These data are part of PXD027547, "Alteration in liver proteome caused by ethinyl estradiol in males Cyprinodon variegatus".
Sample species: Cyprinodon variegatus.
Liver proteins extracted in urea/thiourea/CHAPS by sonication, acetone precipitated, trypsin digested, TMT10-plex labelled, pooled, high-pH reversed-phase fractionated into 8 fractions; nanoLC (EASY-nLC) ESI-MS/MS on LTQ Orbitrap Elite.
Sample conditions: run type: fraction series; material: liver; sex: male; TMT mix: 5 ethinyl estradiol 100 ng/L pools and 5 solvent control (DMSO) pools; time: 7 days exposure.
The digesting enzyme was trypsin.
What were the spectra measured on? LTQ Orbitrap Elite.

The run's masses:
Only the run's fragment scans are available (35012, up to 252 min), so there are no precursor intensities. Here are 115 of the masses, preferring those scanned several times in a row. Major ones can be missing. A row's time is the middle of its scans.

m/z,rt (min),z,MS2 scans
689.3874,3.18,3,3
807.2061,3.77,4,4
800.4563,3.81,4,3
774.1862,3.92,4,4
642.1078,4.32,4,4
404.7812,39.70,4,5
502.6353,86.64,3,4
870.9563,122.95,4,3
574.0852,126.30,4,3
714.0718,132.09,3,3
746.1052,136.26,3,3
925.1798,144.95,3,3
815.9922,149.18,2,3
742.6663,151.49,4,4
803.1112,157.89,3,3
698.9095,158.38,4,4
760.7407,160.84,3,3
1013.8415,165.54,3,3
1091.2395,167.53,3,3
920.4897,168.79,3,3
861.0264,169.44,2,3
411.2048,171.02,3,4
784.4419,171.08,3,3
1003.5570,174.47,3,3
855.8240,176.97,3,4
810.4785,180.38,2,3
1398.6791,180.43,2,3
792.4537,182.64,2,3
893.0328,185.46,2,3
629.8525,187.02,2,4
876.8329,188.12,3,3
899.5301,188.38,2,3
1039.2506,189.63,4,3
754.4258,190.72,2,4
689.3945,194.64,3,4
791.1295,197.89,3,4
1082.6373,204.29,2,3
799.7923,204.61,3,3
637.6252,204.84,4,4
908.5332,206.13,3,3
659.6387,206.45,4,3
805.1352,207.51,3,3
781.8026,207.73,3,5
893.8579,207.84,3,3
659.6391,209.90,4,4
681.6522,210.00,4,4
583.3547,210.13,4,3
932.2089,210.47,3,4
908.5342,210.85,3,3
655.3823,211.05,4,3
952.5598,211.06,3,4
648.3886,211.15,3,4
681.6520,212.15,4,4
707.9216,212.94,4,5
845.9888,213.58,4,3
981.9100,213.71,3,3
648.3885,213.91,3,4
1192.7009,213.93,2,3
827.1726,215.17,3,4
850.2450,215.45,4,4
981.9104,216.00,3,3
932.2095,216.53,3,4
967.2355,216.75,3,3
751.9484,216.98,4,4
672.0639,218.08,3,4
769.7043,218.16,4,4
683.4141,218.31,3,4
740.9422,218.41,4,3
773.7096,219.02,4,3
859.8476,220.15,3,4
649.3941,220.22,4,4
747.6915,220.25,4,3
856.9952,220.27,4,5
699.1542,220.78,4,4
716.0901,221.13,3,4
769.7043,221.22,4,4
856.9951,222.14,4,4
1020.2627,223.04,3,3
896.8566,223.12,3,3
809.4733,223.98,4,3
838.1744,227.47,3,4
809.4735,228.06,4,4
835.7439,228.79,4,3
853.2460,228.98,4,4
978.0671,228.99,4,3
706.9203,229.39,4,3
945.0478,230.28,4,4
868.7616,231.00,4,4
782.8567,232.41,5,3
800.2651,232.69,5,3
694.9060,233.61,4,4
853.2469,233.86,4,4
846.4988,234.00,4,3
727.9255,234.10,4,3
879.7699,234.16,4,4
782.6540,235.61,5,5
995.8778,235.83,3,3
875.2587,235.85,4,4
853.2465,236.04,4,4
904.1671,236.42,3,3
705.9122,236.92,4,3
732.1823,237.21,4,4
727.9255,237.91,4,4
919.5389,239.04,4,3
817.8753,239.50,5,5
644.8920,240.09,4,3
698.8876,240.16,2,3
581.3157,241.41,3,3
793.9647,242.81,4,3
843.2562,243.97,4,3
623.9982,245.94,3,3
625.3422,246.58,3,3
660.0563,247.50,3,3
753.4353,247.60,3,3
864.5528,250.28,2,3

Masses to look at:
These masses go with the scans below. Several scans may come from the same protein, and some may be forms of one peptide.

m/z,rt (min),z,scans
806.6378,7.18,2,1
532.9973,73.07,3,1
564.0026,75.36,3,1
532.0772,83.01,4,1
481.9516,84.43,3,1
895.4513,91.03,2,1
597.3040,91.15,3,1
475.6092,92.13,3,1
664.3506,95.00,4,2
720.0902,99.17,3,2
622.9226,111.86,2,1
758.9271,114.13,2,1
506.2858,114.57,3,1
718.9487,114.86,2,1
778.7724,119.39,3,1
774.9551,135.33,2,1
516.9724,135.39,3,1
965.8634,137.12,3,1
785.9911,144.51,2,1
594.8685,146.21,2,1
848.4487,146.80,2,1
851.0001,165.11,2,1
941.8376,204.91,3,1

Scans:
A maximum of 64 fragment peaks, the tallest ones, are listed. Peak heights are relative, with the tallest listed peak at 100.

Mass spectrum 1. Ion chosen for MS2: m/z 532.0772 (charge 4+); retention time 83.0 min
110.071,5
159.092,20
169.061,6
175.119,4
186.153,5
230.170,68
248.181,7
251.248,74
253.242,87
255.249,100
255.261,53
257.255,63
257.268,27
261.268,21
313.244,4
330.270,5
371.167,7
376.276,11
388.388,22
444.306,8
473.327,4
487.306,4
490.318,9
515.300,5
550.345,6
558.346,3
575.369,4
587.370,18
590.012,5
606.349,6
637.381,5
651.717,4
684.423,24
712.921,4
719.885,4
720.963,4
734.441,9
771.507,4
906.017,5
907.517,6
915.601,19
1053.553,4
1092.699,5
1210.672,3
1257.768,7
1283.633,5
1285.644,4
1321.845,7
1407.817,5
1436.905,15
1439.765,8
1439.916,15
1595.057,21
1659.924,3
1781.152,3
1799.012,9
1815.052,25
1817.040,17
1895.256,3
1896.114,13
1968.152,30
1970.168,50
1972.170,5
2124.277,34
Assignment: (tmt)-TLNK(tmt)PSWRPPNK(tmt) (prob. 0.90)
Peak assignments: imm(W) 159.092, whole tag 230.170, y1 376.276, b2 444.306, y2 490.318, b6^2 550.345, b3 558.346, y3 587.370, y4 684.423, b8-17^2 712.921, b4 915.601, y8 1210.672

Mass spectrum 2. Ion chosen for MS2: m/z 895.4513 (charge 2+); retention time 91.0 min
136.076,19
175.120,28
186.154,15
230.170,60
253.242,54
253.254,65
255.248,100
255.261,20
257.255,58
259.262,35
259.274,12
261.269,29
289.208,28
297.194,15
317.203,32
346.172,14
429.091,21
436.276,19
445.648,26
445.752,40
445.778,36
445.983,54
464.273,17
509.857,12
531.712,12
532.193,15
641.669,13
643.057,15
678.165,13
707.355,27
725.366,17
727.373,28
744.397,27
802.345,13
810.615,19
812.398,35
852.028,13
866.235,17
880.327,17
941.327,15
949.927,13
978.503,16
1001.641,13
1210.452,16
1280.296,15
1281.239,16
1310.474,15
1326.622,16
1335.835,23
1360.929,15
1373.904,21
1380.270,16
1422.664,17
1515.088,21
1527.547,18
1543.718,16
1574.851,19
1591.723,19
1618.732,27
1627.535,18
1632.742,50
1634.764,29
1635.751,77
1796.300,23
Assignment: (tmt)-SFSSSSYAGPGGITSR (prob. 0.90)
Peak assignments: imm(Y) 136.076, y1 175.120, whole tag 230.170, a1 289.208, b1 317.203, y3-17 346.172, a2 436.276, b2 464.273, b5-18 707.355, b5 725.366, y8-17 727.373, y8 744.397, b6 812.398, y10 978.503, y14 1326.622

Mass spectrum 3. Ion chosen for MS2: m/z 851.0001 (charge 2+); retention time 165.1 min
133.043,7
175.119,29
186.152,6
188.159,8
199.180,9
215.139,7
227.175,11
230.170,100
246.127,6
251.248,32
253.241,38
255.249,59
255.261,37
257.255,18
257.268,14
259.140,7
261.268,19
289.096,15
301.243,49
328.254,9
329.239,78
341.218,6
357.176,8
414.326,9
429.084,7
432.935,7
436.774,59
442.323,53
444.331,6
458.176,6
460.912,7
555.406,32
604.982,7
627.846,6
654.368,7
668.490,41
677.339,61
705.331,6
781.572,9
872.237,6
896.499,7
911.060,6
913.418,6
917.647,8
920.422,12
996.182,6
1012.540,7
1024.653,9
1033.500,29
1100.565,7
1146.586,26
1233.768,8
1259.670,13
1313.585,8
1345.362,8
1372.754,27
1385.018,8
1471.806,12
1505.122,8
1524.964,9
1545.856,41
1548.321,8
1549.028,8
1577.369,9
Assignment: (tmt)-VLLLLGADAGC(cam)ITR (prob. 0.99)
Peak assignments: imm(C(cam)) 133.043, y1 175.119, int LL-28 199.180, int IT 215.139, int LL 227.175, whole tag 230.170, y2-17 259.140, int AGC(cam) 289.096, a1 301.243, b1 329.239, int LGAD 357.176, a2 414.326, b2 442.323, b3 555.406, b4 668.490, y6 677.339, b5 781.572, y9 920.422, b8 1024.653, y10 1033.500, y11 1146.586, y12 1259.670, y13 1372.754

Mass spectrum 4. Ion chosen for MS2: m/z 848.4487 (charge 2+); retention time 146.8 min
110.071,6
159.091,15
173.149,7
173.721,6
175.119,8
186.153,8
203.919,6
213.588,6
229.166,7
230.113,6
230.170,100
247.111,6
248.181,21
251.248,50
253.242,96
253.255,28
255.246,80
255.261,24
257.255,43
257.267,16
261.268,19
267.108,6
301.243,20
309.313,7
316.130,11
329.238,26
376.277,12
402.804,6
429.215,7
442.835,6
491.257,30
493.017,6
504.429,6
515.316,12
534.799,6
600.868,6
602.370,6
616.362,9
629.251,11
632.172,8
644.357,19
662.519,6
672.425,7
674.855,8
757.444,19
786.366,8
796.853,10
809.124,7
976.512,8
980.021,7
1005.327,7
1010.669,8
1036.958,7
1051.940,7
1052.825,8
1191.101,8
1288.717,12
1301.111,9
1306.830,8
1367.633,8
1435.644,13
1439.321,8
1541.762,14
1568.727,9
Assignment: (tmt)-VWELYIGDTQSR (prob. 0.99)
Peak assignments: imm(W) 159.091, y1 175.119, whole tag 230.170, a1 301.243, b1 329.238, y4 491.257, b2 515.316, a3 616.362, b3 644.357, b4 757.444

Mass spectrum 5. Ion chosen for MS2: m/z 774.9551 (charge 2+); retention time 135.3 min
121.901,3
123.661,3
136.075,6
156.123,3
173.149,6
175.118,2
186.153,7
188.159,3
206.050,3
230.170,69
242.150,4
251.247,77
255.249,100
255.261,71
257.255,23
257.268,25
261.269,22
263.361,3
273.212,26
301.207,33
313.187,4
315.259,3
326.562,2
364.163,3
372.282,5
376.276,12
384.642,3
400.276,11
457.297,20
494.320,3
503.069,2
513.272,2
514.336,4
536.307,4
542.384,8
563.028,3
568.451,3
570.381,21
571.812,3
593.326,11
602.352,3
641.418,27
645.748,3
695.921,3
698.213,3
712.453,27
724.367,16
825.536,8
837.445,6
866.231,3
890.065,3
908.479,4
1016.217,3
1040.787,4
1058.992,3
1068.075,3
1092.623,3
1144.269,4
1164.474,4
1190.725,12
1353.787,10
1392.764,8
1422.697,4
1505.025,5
Assignment: (tmt)-AVGLAAIMGC(cam)K(tmt) (prob. 0.99)
Peak assignments: whole tag 230.170, int GLA 242.150, a1 273.212, b1 301.207, int GLAA 313.187, a2 372.282, y1 376.276, b2 400.276, b3 457.297, y2 536.307, a4 542.384, b4 570.381, y3 593.326, b5 641.418, b6 712.453, y4 724.367, b7 825.536, y5 837.445, y6 908.479, y8 1092.623

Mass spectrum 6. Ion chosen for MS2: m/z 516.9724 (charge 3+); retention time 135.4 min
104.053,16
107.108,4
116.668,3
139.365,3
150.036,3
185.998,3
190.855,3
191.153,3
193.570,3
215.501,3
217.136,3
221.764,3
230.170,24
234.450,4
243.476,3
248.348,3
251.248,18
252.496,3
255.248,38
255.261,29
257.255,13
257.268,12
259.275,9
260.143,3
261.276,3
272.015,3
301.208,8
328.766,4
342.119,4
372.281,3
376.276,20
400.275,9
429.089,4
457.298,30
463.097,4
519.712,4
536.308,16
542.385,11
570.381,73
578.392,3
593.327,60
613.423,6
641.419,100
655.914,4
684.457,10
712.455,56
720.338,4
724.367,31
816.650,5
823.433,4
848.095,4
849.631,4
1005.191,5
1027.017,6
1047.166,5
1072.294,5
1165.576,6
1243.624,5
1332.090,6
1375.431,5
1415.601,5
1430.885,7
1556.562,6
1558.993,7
The same neutral mass as scan 5, at another charge and at about the same time. Recurring here: scan 5's b3, b4, b5, b6, y1, y2, y3 and y4.
Assignment: (tmt)-AVGLAAIMGC(cam)K(tmt) (prob. 0.99)
Peak assignments: imm(M) 104.053, whole tag 230.170, y2-17^2 260.143, b1 301.208, a2 372.281, y1 376.276, b2 400.275, b3 457.298, y2 536.308, a4 542.385, b4 570.381, y3 593.327, a5 613.423, b5 641.419, a6 684.457, b6 712.455, y4 724.367

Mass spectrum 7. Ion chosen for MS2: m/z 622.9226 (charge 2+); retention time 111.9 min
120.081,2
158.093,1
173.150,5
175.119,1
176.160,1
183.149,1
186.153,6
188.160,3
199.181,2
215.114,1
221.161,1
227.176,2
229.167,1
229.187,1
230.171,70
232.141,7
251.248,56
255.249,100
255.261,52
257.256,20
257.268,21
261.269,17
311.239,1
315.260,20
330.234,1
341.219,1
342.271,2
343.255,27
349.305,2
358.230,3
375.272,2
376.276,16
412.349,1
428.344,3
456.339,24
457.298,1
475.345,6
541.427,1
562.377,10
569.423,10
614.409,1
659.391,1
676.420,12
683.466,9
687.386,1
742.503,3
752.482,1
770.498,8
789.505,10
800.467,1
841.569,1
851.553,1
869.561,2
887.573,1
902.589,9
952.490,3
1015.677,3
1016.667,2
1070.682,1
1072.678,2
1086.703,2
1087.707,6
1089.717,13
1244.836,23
Assignment: (tmt)-ILLNSVK(tmt) (prob. 0.99)
Peak assignments: whole tag 230.171, a1 315.260, int LLN 341.219, b1 343.255, y1 376.276, a2 428.344, b2 456.339, y2 475.345, a3 541.427, y3 562.377, b3 569.423, precursor-17^2 614.409, y4-17 659.391, y4 676.420, b4 683.466, a5 742.503, b5-18 752.482, b5 770.498, y5 789.505, a6 841.569, b6-18 851.553, b6 869.561, y6 902.589, precursor 1244.836

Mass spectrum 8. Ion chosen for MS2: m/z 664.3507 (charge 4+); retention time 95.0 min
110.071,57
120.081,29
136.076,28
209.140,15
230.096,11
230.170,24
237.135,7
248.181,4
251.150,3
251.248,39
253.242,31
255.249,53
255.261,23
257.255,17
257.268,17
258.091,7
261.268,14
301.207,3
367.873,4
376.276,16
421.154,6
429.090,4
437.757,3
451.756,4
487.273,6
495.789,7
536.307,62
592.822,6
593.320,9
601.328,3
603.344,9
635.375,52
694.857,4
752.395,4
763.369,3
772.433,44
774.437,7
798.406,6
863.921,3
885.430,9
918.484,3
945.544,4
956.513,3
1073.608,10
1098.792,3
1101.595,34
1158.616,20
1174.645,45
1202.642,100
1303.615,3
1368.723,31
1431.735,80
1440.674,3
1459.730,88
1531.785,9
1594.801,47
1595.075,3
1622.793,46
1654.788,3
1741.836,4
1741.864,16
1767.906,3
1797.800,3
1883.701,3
Assignment: (tmt)-AYRPGQAQTPC(cam)YFIHVC(cam)K(tmt) (prob. 0.99)
Peak assignments: imm(H) 110.071, imm(F) 120.081, imm(Y) 136.076, int HV-28 209.140, int PC(cam)-28 230.096, whole tag 230.170, int HV 237.135, int IH 251.150, int PC(cam) 258.091, b1 301.207, y1 376.276, int PC(cam)Y 421.154, b6^2 451.756, b7^2 487.273, y2 536.307, b9-18^2 592.822, b9-17^2 593.320, b3-17 603.344, y3 635.375, y4 772.433, b5 774.437, b13^2 885.430, b7-17 956.513, a8 1073.608, b8 1101.595, a9 1174.645, b9 1202.642, a11 1431.735, b11 1459.730, a12 1594.801, b12 1622.793

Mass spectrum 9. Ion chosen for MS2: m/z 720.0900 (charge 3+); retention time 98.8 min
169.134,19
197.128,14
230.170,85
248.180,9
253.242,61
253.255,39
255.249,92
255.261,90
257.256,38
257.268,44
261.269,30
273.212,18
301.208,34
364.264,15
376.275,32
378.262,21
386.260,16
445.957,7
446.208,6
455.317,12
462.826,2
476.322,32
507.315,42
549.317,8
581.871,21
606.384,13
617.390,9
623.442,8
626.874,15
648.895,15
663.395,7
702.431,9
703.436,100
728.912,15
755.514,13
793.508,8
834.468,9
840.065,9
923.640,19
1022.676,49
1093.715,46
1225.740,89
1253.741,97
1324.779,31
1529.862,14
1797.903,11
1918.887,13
Assignment: (tmt)-APK(tmt)PVAAC(cam)AMPVMK(tmt) (prob. 0.99)
Peak assignments: whole tag 230.170, a1 273.212, b1 301.208, y1 376.275, b3^2 378.262, b5^2 476.322, y2 507.315, y3 606.384, y4 703.436, b3 755.514, int PK(tmt)PVAA 793.508, b6 1022.676, b7 1093.715, a8 1225.740, b8 1253.741, b9 1324.779

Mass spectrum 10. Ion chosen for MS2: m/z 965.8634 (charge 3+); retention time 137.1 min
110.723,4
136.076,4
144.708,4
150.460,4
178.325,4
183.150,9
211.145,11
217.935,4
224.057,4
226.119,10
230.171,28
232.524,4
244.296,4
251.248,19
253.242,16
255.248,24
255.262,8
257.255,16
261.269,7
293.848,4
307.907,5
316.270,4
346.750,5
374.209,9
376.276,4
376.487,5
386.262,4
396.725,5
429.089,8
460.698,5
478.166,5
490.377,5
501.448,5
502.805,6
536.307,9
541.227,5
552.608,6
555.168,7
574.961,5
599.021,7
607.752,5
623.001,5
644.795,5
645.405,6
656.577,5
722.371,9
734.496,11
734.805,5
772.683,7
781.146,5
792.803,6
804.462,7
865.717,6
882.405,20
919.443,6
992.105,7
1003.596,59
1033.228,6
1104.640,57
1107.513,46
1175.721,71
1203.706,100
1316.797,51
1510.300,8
Assignment: (tmt)-FK(tmt)PGDTVIPLYVPQC(cam)GEC(cam)K(tmt) (prob. 0.99)
Peak assignments: imm(Y) 136.076, int IP-28 183.150, int IP 211.145, int PQ 226.119, whole tag 230.171, int PLY 374.209, y1 376.276, y2 536.307, y4 722.371, b2 734.496, y5 882.405, b5 1003.596, b6 1104.640, y7 1107.513, a7 1175.721, b7 1203.706, b8 1316.797

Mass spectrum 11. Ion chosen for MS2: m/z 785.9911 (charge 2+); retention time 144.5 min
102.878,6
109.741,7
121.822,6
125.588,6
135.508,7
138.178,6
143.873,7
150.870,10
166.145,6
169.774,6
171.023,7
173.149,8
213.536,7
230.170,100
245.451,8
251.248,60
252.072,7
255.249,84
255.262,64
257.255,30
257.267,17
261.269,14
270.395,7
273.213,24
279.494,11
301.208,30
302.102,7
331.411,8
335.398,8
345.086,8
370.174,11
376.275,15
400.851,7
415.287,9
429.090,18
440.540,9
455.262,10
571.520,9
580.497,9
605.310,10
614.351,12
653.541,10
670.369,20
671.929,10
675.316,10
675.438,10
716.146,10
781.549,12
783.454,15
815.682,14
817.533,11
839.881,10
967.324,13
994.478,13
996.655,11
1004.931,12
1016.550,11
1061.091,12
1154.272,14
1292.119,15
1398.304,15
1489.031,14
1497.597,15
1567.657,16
Assignment: (tmt)-APNSALLWLK(tmt) (prob. 0.65)
Peak assignments: whole tag 230.170, a1 273.213, b1 301.208, y1 376.275, b5 670.369, y3 675.438, b6 783.454

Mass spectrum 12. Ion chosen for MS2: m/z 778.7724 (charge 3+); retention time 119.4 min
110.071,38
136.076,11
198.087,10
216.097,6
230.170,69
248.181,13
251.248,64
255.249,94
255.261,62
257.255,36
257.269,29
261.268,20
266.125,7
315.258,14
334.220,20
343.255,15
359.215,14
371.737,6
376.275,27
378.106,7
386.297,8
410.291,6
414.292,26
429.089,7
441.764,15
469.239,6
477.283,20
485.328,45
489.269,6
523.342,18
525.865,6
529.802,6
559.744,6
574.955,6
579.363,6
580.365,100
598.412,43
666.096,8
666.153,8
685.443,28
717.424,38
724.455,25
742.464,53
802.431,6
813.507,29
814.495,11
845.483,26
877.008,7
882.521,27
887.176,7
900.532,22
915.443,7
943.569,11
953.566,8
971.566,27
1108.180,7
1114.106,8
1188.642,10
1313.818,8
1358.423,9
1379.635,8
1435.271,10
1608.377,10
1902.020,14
Assignment: (tmt)-LAALSGASAVGAGAYGAHGFK(tmt) (prob. 0.99)
Peak assignments: imm(H) 110.071, imm(Y) 136.076, int SGA-18 198.087, int SGA 216.097, whole tag 230.170, int GAH 266.125, a1 315.258, b1 343.255, y4^2 359.215, y1 376.275, a2 386.297, b2 414.292, b3 485.328, y2 523.342, y3 580.365, b4 598.412, b5 685.443, y4 717.424, b6-18 724.455, b6 742.464, b7 813.507, y6 845.483, b8-18 882.521, b8 900.532, b9-18 953.566, b9 971.566

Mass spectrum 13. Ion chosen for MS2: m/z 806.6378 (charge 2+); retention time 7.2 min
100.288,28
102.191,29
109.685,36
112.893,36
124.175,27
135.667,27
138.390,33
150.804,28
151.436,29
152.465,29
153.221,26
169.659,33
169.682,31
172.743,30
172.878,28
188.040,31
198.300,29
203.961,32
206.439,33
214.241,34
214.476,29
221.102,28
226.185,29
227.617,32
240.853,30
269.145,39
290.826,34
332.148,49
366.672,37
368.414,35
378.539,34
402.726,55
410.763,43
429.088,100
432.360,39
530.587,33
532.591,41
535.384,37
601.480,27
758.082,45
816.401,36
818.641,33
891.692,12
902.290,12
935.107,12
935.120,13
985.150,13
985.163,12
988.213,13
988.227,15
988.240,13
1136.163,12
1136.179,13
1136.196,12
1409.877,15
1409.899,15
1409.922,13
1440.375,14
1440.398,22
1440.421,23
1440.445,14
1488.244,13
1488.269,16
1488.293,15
Assignment: no confident match

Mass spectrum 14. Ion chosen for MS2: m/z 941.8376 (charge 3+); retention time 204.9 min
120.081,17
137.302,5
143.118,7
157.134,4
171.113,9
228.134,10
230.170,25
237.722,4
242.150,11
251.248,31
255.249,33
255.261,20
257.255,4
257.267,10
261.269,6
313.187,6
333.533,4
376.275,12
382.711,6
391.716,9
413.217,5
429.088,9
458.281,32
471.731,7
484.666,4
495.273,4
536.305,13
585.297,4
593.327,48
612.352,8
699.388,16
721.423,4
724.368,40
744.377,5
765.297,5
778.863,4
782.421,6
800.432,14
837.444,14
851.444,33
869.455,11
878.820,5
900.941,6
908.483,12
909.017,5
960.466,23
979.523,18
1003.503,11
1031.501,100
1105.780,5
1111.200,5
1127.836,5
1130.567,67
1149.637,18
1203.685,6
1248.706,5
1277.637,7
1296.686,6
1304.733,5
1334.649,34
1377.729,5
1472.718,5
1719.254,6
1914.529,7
Relative to scan 5, this peptide measures about 1274.60 Da heavier. The peaks in common include scan 5's y1, y2, y3, y4, y5 and y6.
Assignment: (tmt)-VEPGSTC(cam)AVFGLGAVGLAAIMGC(cam)K(tmt) (prob. 0.99)
Peak assignments: imm(F) 120.081, int AV-28 143.118, int AV 171.113, int GLG 228.134, whole tag 230.170, int LGA 242.150, int GLAA 313.187, y1 376.275, b2 458.281, y2 536.305, y3 593.327, b4 612.352, b5 699.388, y4 724.368, b6-18 782.421, b6 800.432, y5 837.444, y6 908.483, b7 960.466, y7 979.523, a8 1003.503, b8 1031.501, b9 1130.567, y9 1149.637, y10 1248.706, b10 1277.637, b11 1334.649

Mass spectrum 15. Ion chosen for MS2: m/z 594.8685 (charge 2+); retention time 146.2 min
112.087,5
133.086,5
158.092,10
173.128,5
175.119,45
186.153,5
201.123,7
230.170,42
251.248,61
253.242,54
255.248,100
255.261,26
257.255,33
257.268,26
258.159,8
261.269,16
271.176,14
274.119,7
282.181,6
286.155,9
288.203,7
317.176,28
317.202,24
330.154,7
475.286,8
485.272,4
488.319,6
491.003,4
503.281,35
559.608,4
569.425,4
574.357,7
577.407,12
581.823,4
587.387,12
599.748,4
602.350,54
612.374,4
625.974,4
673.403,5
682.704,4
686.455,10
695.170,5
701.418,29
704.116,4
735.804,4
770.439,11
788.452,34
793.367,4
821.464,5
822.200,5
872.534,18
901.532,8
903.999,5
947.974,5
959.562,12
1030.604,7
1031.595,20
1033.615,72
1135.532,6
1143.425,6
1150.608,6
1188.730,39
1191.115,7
Assignment: (tmt)-SWVVSLLR (prob. 0.99)
Peak assignments: imm(R-17) 112.087, y1-17 158.092, y1 175.119, whole tag 230.170, y2-17 271.176, y2 288.203, b1 317.202, a2 475.286, b2-18 485.272, y4 488.319, b2 503.281, a3 574.357, y5 587.387, b3 602.350, y6 686.455, b4 701.418, b5-18 770.439, b5 788.452, y7 872.534, b6 901.532, precursor 1188.730

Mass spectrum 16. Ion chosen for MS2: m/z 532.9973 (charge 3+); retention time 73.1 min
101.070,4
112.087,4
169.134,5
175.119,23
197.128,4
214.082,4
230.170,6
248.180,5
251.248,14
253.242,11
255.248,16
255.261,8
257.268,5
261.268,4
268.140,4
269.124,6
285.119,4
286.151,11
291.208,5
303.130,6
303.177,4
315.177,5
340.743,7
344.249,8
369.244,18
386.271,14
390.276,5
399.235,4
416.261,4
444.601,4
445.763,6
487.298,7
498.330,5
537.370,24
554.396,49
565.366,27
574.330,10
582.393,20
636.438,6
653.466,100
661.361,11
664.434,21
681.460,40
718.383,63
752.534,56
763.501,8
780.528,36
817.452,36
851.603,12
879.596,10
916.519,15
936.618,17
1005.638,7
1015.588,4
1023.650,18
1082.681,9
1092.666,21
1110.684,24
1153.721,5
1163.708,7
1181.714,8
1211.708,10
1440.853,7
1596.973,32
Assignment: (tmt)-RPVVVVGSSALQR (prob. 0.99)
Peak assignments: imm(Q) 101.070, imm(R-17) 112.087, int PV-28 169.134, y1 175.119, int PV 197.128, whole tag 230.170, y2-17 286.151, int GSSA 303.130, y2 303.177, b1 386.271, y3-17 399.235, y3 416.261, y4 487.298, a3 554.396, b3-17 565.366, y5 574.330, b3 582.393, a4 653.466, y6 661.361, b4-17 664.434, b4 681.460, y7 718.383, a5 752.534, b5-17 763.501, b5 780.528, y8 817.452, a6 851.603, b6 879.596, y9 916.519, b7 936.618, b8-18 1005.638, y10 1015.588, b8 1023.650, a9 1082.681, b9-18 1092.666, b9 1110.684, a10 1153.721, b10-18 1163.708, b10 1181.714, y12 1211.708, precursor 1596.973

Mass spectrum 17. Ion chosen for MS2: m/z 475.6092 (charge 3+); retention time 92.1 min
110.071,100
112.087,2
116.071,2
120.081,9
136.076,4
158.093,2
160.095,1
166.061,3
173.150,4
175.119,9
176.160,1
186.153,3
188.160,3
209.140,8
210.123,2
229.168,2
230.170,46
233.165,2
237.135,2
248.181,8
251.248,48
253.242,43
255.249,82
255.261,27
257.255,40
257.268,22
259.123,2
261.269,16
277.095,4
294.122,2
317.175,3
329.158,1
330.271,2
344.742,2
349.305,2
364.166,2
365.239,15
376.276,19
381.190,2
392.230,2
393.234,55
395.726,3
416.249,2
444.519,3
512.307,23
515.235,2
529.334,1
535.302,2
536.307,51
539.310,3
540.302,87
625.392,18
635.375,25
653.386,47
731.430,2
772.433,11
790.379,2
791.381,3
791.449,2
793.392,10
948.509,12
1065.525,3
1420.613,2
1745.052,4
Against scan 8, this peptide measures about 1229.57 Da lighter. Recurring here: that scan's y1, y2, y3 and y4. Moved by the same mass: scan 8's b12 to 393.234 (b1 here).
Assignment: (tmt)-YFIHVC(cam)K(tmt) (prob. 0.99)
Peak assignments: imm(H) 110.071, imm(F) 120.081, imm(Y) 136.076, int HV-28 209.140, whole tag 230.170, int HV 237.135, a1 365.239, y1 376.276, b1 393.234, b4^2 395.726, a2 512.307, y2 536.307, b2 540.302, a3 625.392, y3 635.375, b3 653.386, y4 772.433

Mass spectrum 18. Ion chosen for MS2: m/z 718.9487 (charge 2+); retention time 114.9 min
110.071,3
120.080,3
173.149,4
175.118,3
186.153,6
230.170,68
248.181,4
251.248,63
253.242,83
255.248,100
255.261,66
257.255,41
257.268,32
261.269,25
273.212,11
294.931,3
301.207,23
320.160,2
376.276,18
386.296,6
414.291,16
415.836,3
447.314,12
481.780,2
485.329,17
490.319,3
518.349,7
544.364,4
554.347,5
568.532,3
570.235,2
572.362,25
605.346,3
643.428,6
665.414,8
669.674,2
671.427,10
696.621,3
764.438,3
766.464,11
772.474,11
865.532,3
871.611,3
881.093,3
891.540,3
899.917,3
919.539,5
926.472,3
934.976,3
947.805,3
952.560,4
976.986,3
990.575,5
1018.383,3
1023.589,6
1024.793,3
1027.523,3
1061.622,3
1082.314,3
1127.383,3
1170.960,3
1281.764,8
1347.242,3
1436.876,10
Assignment: (tmt)-ALASVTFAAK(tmt) (prob. 0.99)
Peak assignments: imm(F) 120.080, whole tag 230.170, a1 273.212, b1 301.207, int TFA 320.160, y1 376.276, a2 386.296, b2 414.291, y2 447.314, b3 485.329, y3 518.349, a4 544.364, b4-18 554.347, b4 572.362, a5 643.428, y4 665.414, b5 671.427, y5 766.464, b6 772.474, y6 865.532, b7 919.539, y7 952.560, b8 990.575, y8 1023.589, b9 1061.622, precursor 1436.876

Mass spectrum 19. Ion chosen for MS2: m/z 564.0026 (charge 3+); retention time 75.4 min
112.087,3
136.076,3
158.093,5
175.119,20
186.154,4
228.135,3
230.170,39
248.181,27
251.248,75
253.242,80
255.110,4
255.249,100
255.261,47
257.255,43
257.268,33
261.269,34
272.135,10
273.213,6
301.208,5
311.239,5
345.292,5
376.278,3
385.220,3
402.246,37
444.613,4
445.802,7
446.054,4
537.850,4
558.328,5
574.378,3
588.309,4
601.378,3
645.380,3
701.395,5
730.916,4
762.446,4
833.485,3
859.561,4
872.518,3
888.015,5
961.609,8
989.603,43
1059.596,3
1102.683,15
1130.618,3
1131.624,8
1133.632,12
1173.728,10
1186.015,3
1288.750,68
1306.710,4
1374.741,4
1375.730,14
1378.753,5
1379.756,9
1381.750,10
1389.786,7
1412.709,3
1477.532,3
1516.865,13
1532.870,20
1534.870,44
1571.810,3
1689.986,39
Assignment: (tmt)-ATK(tmt)TEIADLNR (prob. 0.99)
Peak assignments: imm(R-17) 112.087, y1-17 158.093, y1 175.119, whole tag 230.170, y2-17 272.135, a1 273.213, b1 301.208, y3-17 385.220, y3 402.246, precursor-17^3 558.328, y5 588.309, y6 701.395, a5 961.609, b5 989.603, b6 1102.683, b7 1173.728, b8 1288.750, y10 1389.786, precursor 1689.986

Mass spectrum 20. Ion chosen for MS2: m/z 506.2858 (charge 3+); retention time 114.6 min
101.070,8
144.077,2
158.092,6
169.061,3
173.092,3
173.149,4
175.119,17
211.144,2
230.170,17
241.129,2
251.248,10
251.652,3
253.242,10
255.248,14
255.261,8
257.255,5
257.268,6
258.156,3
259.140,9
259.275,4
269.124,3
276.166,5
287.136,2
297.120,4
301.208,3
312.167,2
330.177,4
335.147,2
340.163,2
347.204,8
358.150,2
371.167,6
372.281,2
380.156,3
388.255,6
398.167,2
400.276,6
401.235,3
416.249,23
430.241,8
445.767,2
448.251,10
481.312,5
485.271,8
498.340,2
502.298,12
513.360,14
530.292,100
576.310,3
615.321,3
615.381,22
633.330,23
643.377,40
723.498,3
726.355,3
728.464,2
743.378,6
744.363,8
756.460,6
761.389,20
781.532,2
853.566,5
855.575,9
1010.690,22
Assignment: (tmt)-WNLLQGQTATR (prob. 0.99)
Peak assignments: imm(Q) 101.070, y1-17 158.092, int TA 173.092, y1 175.119, whole tag 230.170, y2-18 258.156, y2-17 259.140, int GQT-18 269.124, y2 276.166, int GQT 287.136, y3-17 330.177, y3 347.204, a1 388.255, b1 416.249, y4-18 430.241, y4 448.251, a2 502.298, b2 530.292, y5 576.310, y6-18 615.321, a3 615.381, y6 633.330, b3 643.377, a4 728.464, y7-18 743.378, y7-17 744.363, b4 756.460, y7 761.389

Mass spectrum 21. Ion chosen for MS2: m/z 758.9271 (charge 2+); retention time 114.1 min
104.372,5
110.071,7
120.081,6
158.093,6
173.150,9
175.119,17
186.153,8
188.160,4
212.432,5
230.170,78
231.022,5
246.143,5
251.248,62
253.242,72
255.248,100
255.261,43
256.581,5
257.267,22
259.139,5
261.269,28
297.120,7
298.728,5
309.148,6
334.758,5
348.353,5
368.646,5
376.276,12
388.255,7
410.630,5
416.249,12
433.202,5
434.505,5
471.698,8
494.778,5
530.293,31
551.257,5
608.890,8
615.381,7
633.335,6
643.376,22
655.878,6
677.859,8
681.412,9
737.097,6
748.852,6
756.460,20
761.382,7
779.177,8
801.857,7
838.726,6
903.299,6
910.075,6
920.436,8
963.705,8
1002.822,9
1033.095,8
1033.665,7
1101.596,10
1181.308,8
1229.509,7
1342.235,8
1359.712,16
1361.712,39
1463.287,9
The same neutral mass as scan 20, in a different charge state and at about the same time. Shared peaks include that scan's b1, b2, b3, b4, y1, y6 and y7.
Assignment: (tmt)-WNLLQGQTATR (prob. 0.99)
Peak assignments: y1-17 158.093, y1 175.119, whole tag 230.170, y2-17 259.139, a1 388.255, b1 416.249, b2 530.293, a3 615.381, y6 633.335, b3 643.376, b4 756.460, y7 761.382, y10 1101.596

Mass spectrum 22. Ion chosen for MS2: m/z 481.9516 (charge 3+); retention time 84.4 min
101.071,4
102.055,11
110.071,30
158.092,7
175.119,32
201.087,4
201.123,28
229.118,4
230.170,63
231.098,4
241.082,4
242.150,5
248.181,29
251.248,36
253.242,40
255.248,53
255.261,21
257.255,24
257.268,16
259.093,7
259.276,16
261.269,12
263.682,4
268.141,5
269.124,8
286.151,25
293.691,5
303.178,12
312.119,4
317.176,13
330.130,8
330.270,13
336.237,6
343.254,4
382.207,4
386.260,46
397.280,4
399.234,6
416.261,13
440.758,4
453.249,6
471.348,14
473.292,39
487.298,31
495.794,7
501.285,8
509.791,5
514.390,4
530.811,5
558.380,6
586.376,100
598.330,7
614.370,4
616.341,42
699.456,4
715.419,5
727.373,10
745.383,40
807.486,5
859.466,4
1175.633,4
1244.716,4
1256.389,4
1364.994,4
Assignment: IK(tmt)DLEEALQR (prob. 0.99)
Peak assignments: imm(Q) 101.071, imm(E) 102.055, y1-17 158.092, y1 175.119, whole tag 230.170, y2-17 286.151, b3^2 293.691, y2 303.178, int EEA-18 312.119, int EEA 330.130, y3-17 399.234, y3 416.261, b2 471.348, y4 487.298, a3 558.380, b3 586.376, y5-18 598.330, y5 616.341, b4 699.456, int K(tmt)DLE 715.419, y6-18 727.373, y6 745.383

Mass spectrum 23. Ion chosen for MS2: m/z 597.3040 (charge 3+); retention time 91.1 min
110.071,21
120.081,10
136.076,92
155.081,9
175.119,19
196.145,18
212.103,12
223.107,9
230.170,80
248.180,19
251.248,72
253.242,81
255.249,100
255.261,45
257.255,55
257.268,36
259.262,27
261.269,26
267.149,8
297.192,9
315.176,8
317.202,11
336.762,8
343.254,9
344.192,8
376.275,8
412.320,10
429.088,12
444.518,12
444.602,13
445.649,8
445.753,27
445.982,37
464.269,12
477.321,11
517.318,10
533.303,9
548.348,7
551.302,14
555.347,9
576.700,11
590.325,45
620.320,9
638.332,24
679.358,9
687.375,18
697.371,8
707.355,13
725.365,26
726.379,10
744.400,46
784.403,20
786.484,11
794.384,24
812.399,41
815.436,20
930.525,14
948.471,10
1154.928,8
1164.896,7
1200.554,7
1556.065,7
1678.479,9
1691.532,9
Same neutral mass as scan 2, at another charge and at about the same time. Shared peaks include scan 2's b1, b2, b5, b6, y1 and y8.
Assignment: (tmt)-SFSSSSYAGPGGITSR (prob. 0.99)
Peak assignments: imm(F) 120.081, imm(Y) 136.076, y1 175.119, int GPG 212.103, whole tag 230.170, b1 317.202, y7^2 344.192, b2 464.269, y5 533.303, b3 551.302, y6 590.325, b4-18 620.320, b4 638.332, y7 687.375, a5 697.371, b5-18 707.355, b5 725.365, y8 744.400, a6 784.403, b6-18 794.384, b6 812.399, y9 815.436

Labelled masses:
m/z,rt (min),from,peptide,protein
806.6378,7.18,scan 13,unknown,-
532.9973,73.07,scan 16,(tmt)-RPVVVVGSSALQR,"NADH-ubiquinone oxidoreductase 75 kDa subunit, mitochondrial (A0A3Q2FNI3)"
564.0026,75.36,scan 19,(tmt)-ATK(tmt)TEIADLNR,Keratin 8 (A0A3Q2DAH1) (or a close relative)
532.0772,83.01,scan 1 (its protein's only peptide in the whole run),(tmt)-TLNK(tmt)PSWRPPNK(tmt),Translocator protein (A0A3Q2DY60) (rests on one peptide)
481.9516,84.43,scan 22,IK(tmt)DLEEALQR,Keratin 8 (A0A3Q2DAH1) (or a close relative)
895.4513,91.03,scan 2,(tmt)-SFSSSSYAGPGGITSR,Keratin 8 (A0A3Q2DAH1) (or a close relative)
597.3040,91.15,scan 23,(tmt)-SFSSSSYAGPGGITSR,Keratin 8 (A0A3Q2DAH1) (or a close relative)
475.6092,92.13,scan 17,(tmt)-YFIHVC(cam)K(tmt),Glycine N-methyltransferase (A0A3Q2CRK8)
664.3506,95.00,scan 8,(tmt)-AYRPGQAQTPC(cam)YFIHVC(cam)K(tmt),Glycine N-methyltransferase (A0A3Q2CRK8)
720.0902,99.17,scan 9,(tmt)-APK(tmt)PVAAC(cam)AMPVMK(tmt),"NADH-ubiquinone oxidoreductase 75 kDa subunit, mitochondrial (A0A3Q2FNI3)"
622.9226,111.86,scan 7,(tmt)-ILLNSVK(tmt),alanine transaminase (A0A3Q2EGZ6)
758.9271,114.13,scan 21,(tmt)-WNLLQGQTATR,Keratin 8 (A0A3Q2DAH1) (or a close relative)
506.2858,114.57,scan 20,(tmt)-WNLLQGQTATR,Keratin 8 (A0A3Q2DAH1) (or a close relative)
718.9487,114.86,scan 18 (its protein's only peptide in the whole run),(tmt)-ALASVTFAAK(tmt),BAR/IMD domain-containing adapter protein 2 (A0A3Q2DH02) (rests on one peptide)
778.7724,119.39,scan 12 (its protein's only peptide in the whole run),(tmt)-LAALSGASAVGAGAYGAHGFK(tmt),Transmembrane protein 256 (A0A3Q2EAJ9) (rests on one peptide)
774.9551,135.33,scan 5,(tmt)-AVGLAAIMGC(cam)K(tmt),S-(hydroxymethyl)glutathione dehydrogenase (A0A3Q2DLU3)
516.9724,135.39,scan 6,(tmt)-AVGLAAIMGC(cam)K(tmt),S-(hydroxymethyl)glutathione dehydrogenase (A0A3Q2DLU3)
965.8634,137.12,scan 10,(tmt)-FK(tmt)PGDTVIPLYVPQC(cam)GEC(cam)K(tmt),S-(hydroxymethyl)glutathione dehydrogenase (A0A3Q2DLU3)
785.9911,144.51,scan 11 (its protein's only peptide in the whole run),(tmt)-APNSALLWLK(tmt) (uncertain),"Large ribosomal subunit protein mL46 (A0A3Q2ED49), if the peptide is right (rests on one peptide)"
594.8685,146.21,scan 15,(tmt)-SWVVSLLR,Glycine N-methyltransferase (A0A3Q2CRK8)
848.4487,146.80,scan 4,(tmt)-VWELYIGDTQSR,Glycine N-methyltransferase (A0A3Q2CRK8)
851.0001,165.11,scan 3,(tmt)-VLLLLGADAGC(cam)ITR,"NADH-ubiquinone oxidoreductase 75 kDa subunit, mitochondrial (A0A3Q2FNI3)"
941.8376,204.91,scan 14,(tmt)-VEPGSTC(cam)AVFGLGAVGLAAIMGC(cam)K(tmt),S-(hydroxymethyl)glutathione dehydrogenase (A0A3Q2DLU3)

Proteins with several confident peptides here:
- Scans 2, 19, 20, 21, 22 and 23: 4 peptides of Keratin 8 (A0A3Q2DAH1). These scans cover residues 18-33, 148-158, 327-337 and 378-387 of its 521 residues.
- Scans 3, 9 and 16: 3 peptides of NADH-ubiquinone oxidoreductase 75 kDa subunit, mitochondrial (A0A3Q2FNI3). These scans cover residues 89-102, 475-487 and 548-561 of its 731 residues.
- Scans 4, 8, 15 and 17: 4 peptides of Glycine N-methyltransferase (A0A3Q2CRK8). These scans cover residues 31-42, 48-55 and 275-292 of its 295 residues.
- Scans 5, 6, 10 and 14: 3 peptides of S-(hydroxymethyl)glutathione dehydrogenase (A0A3Q2DLU3). These scans cover residues 85-103 and 191-214 of its 376 residues.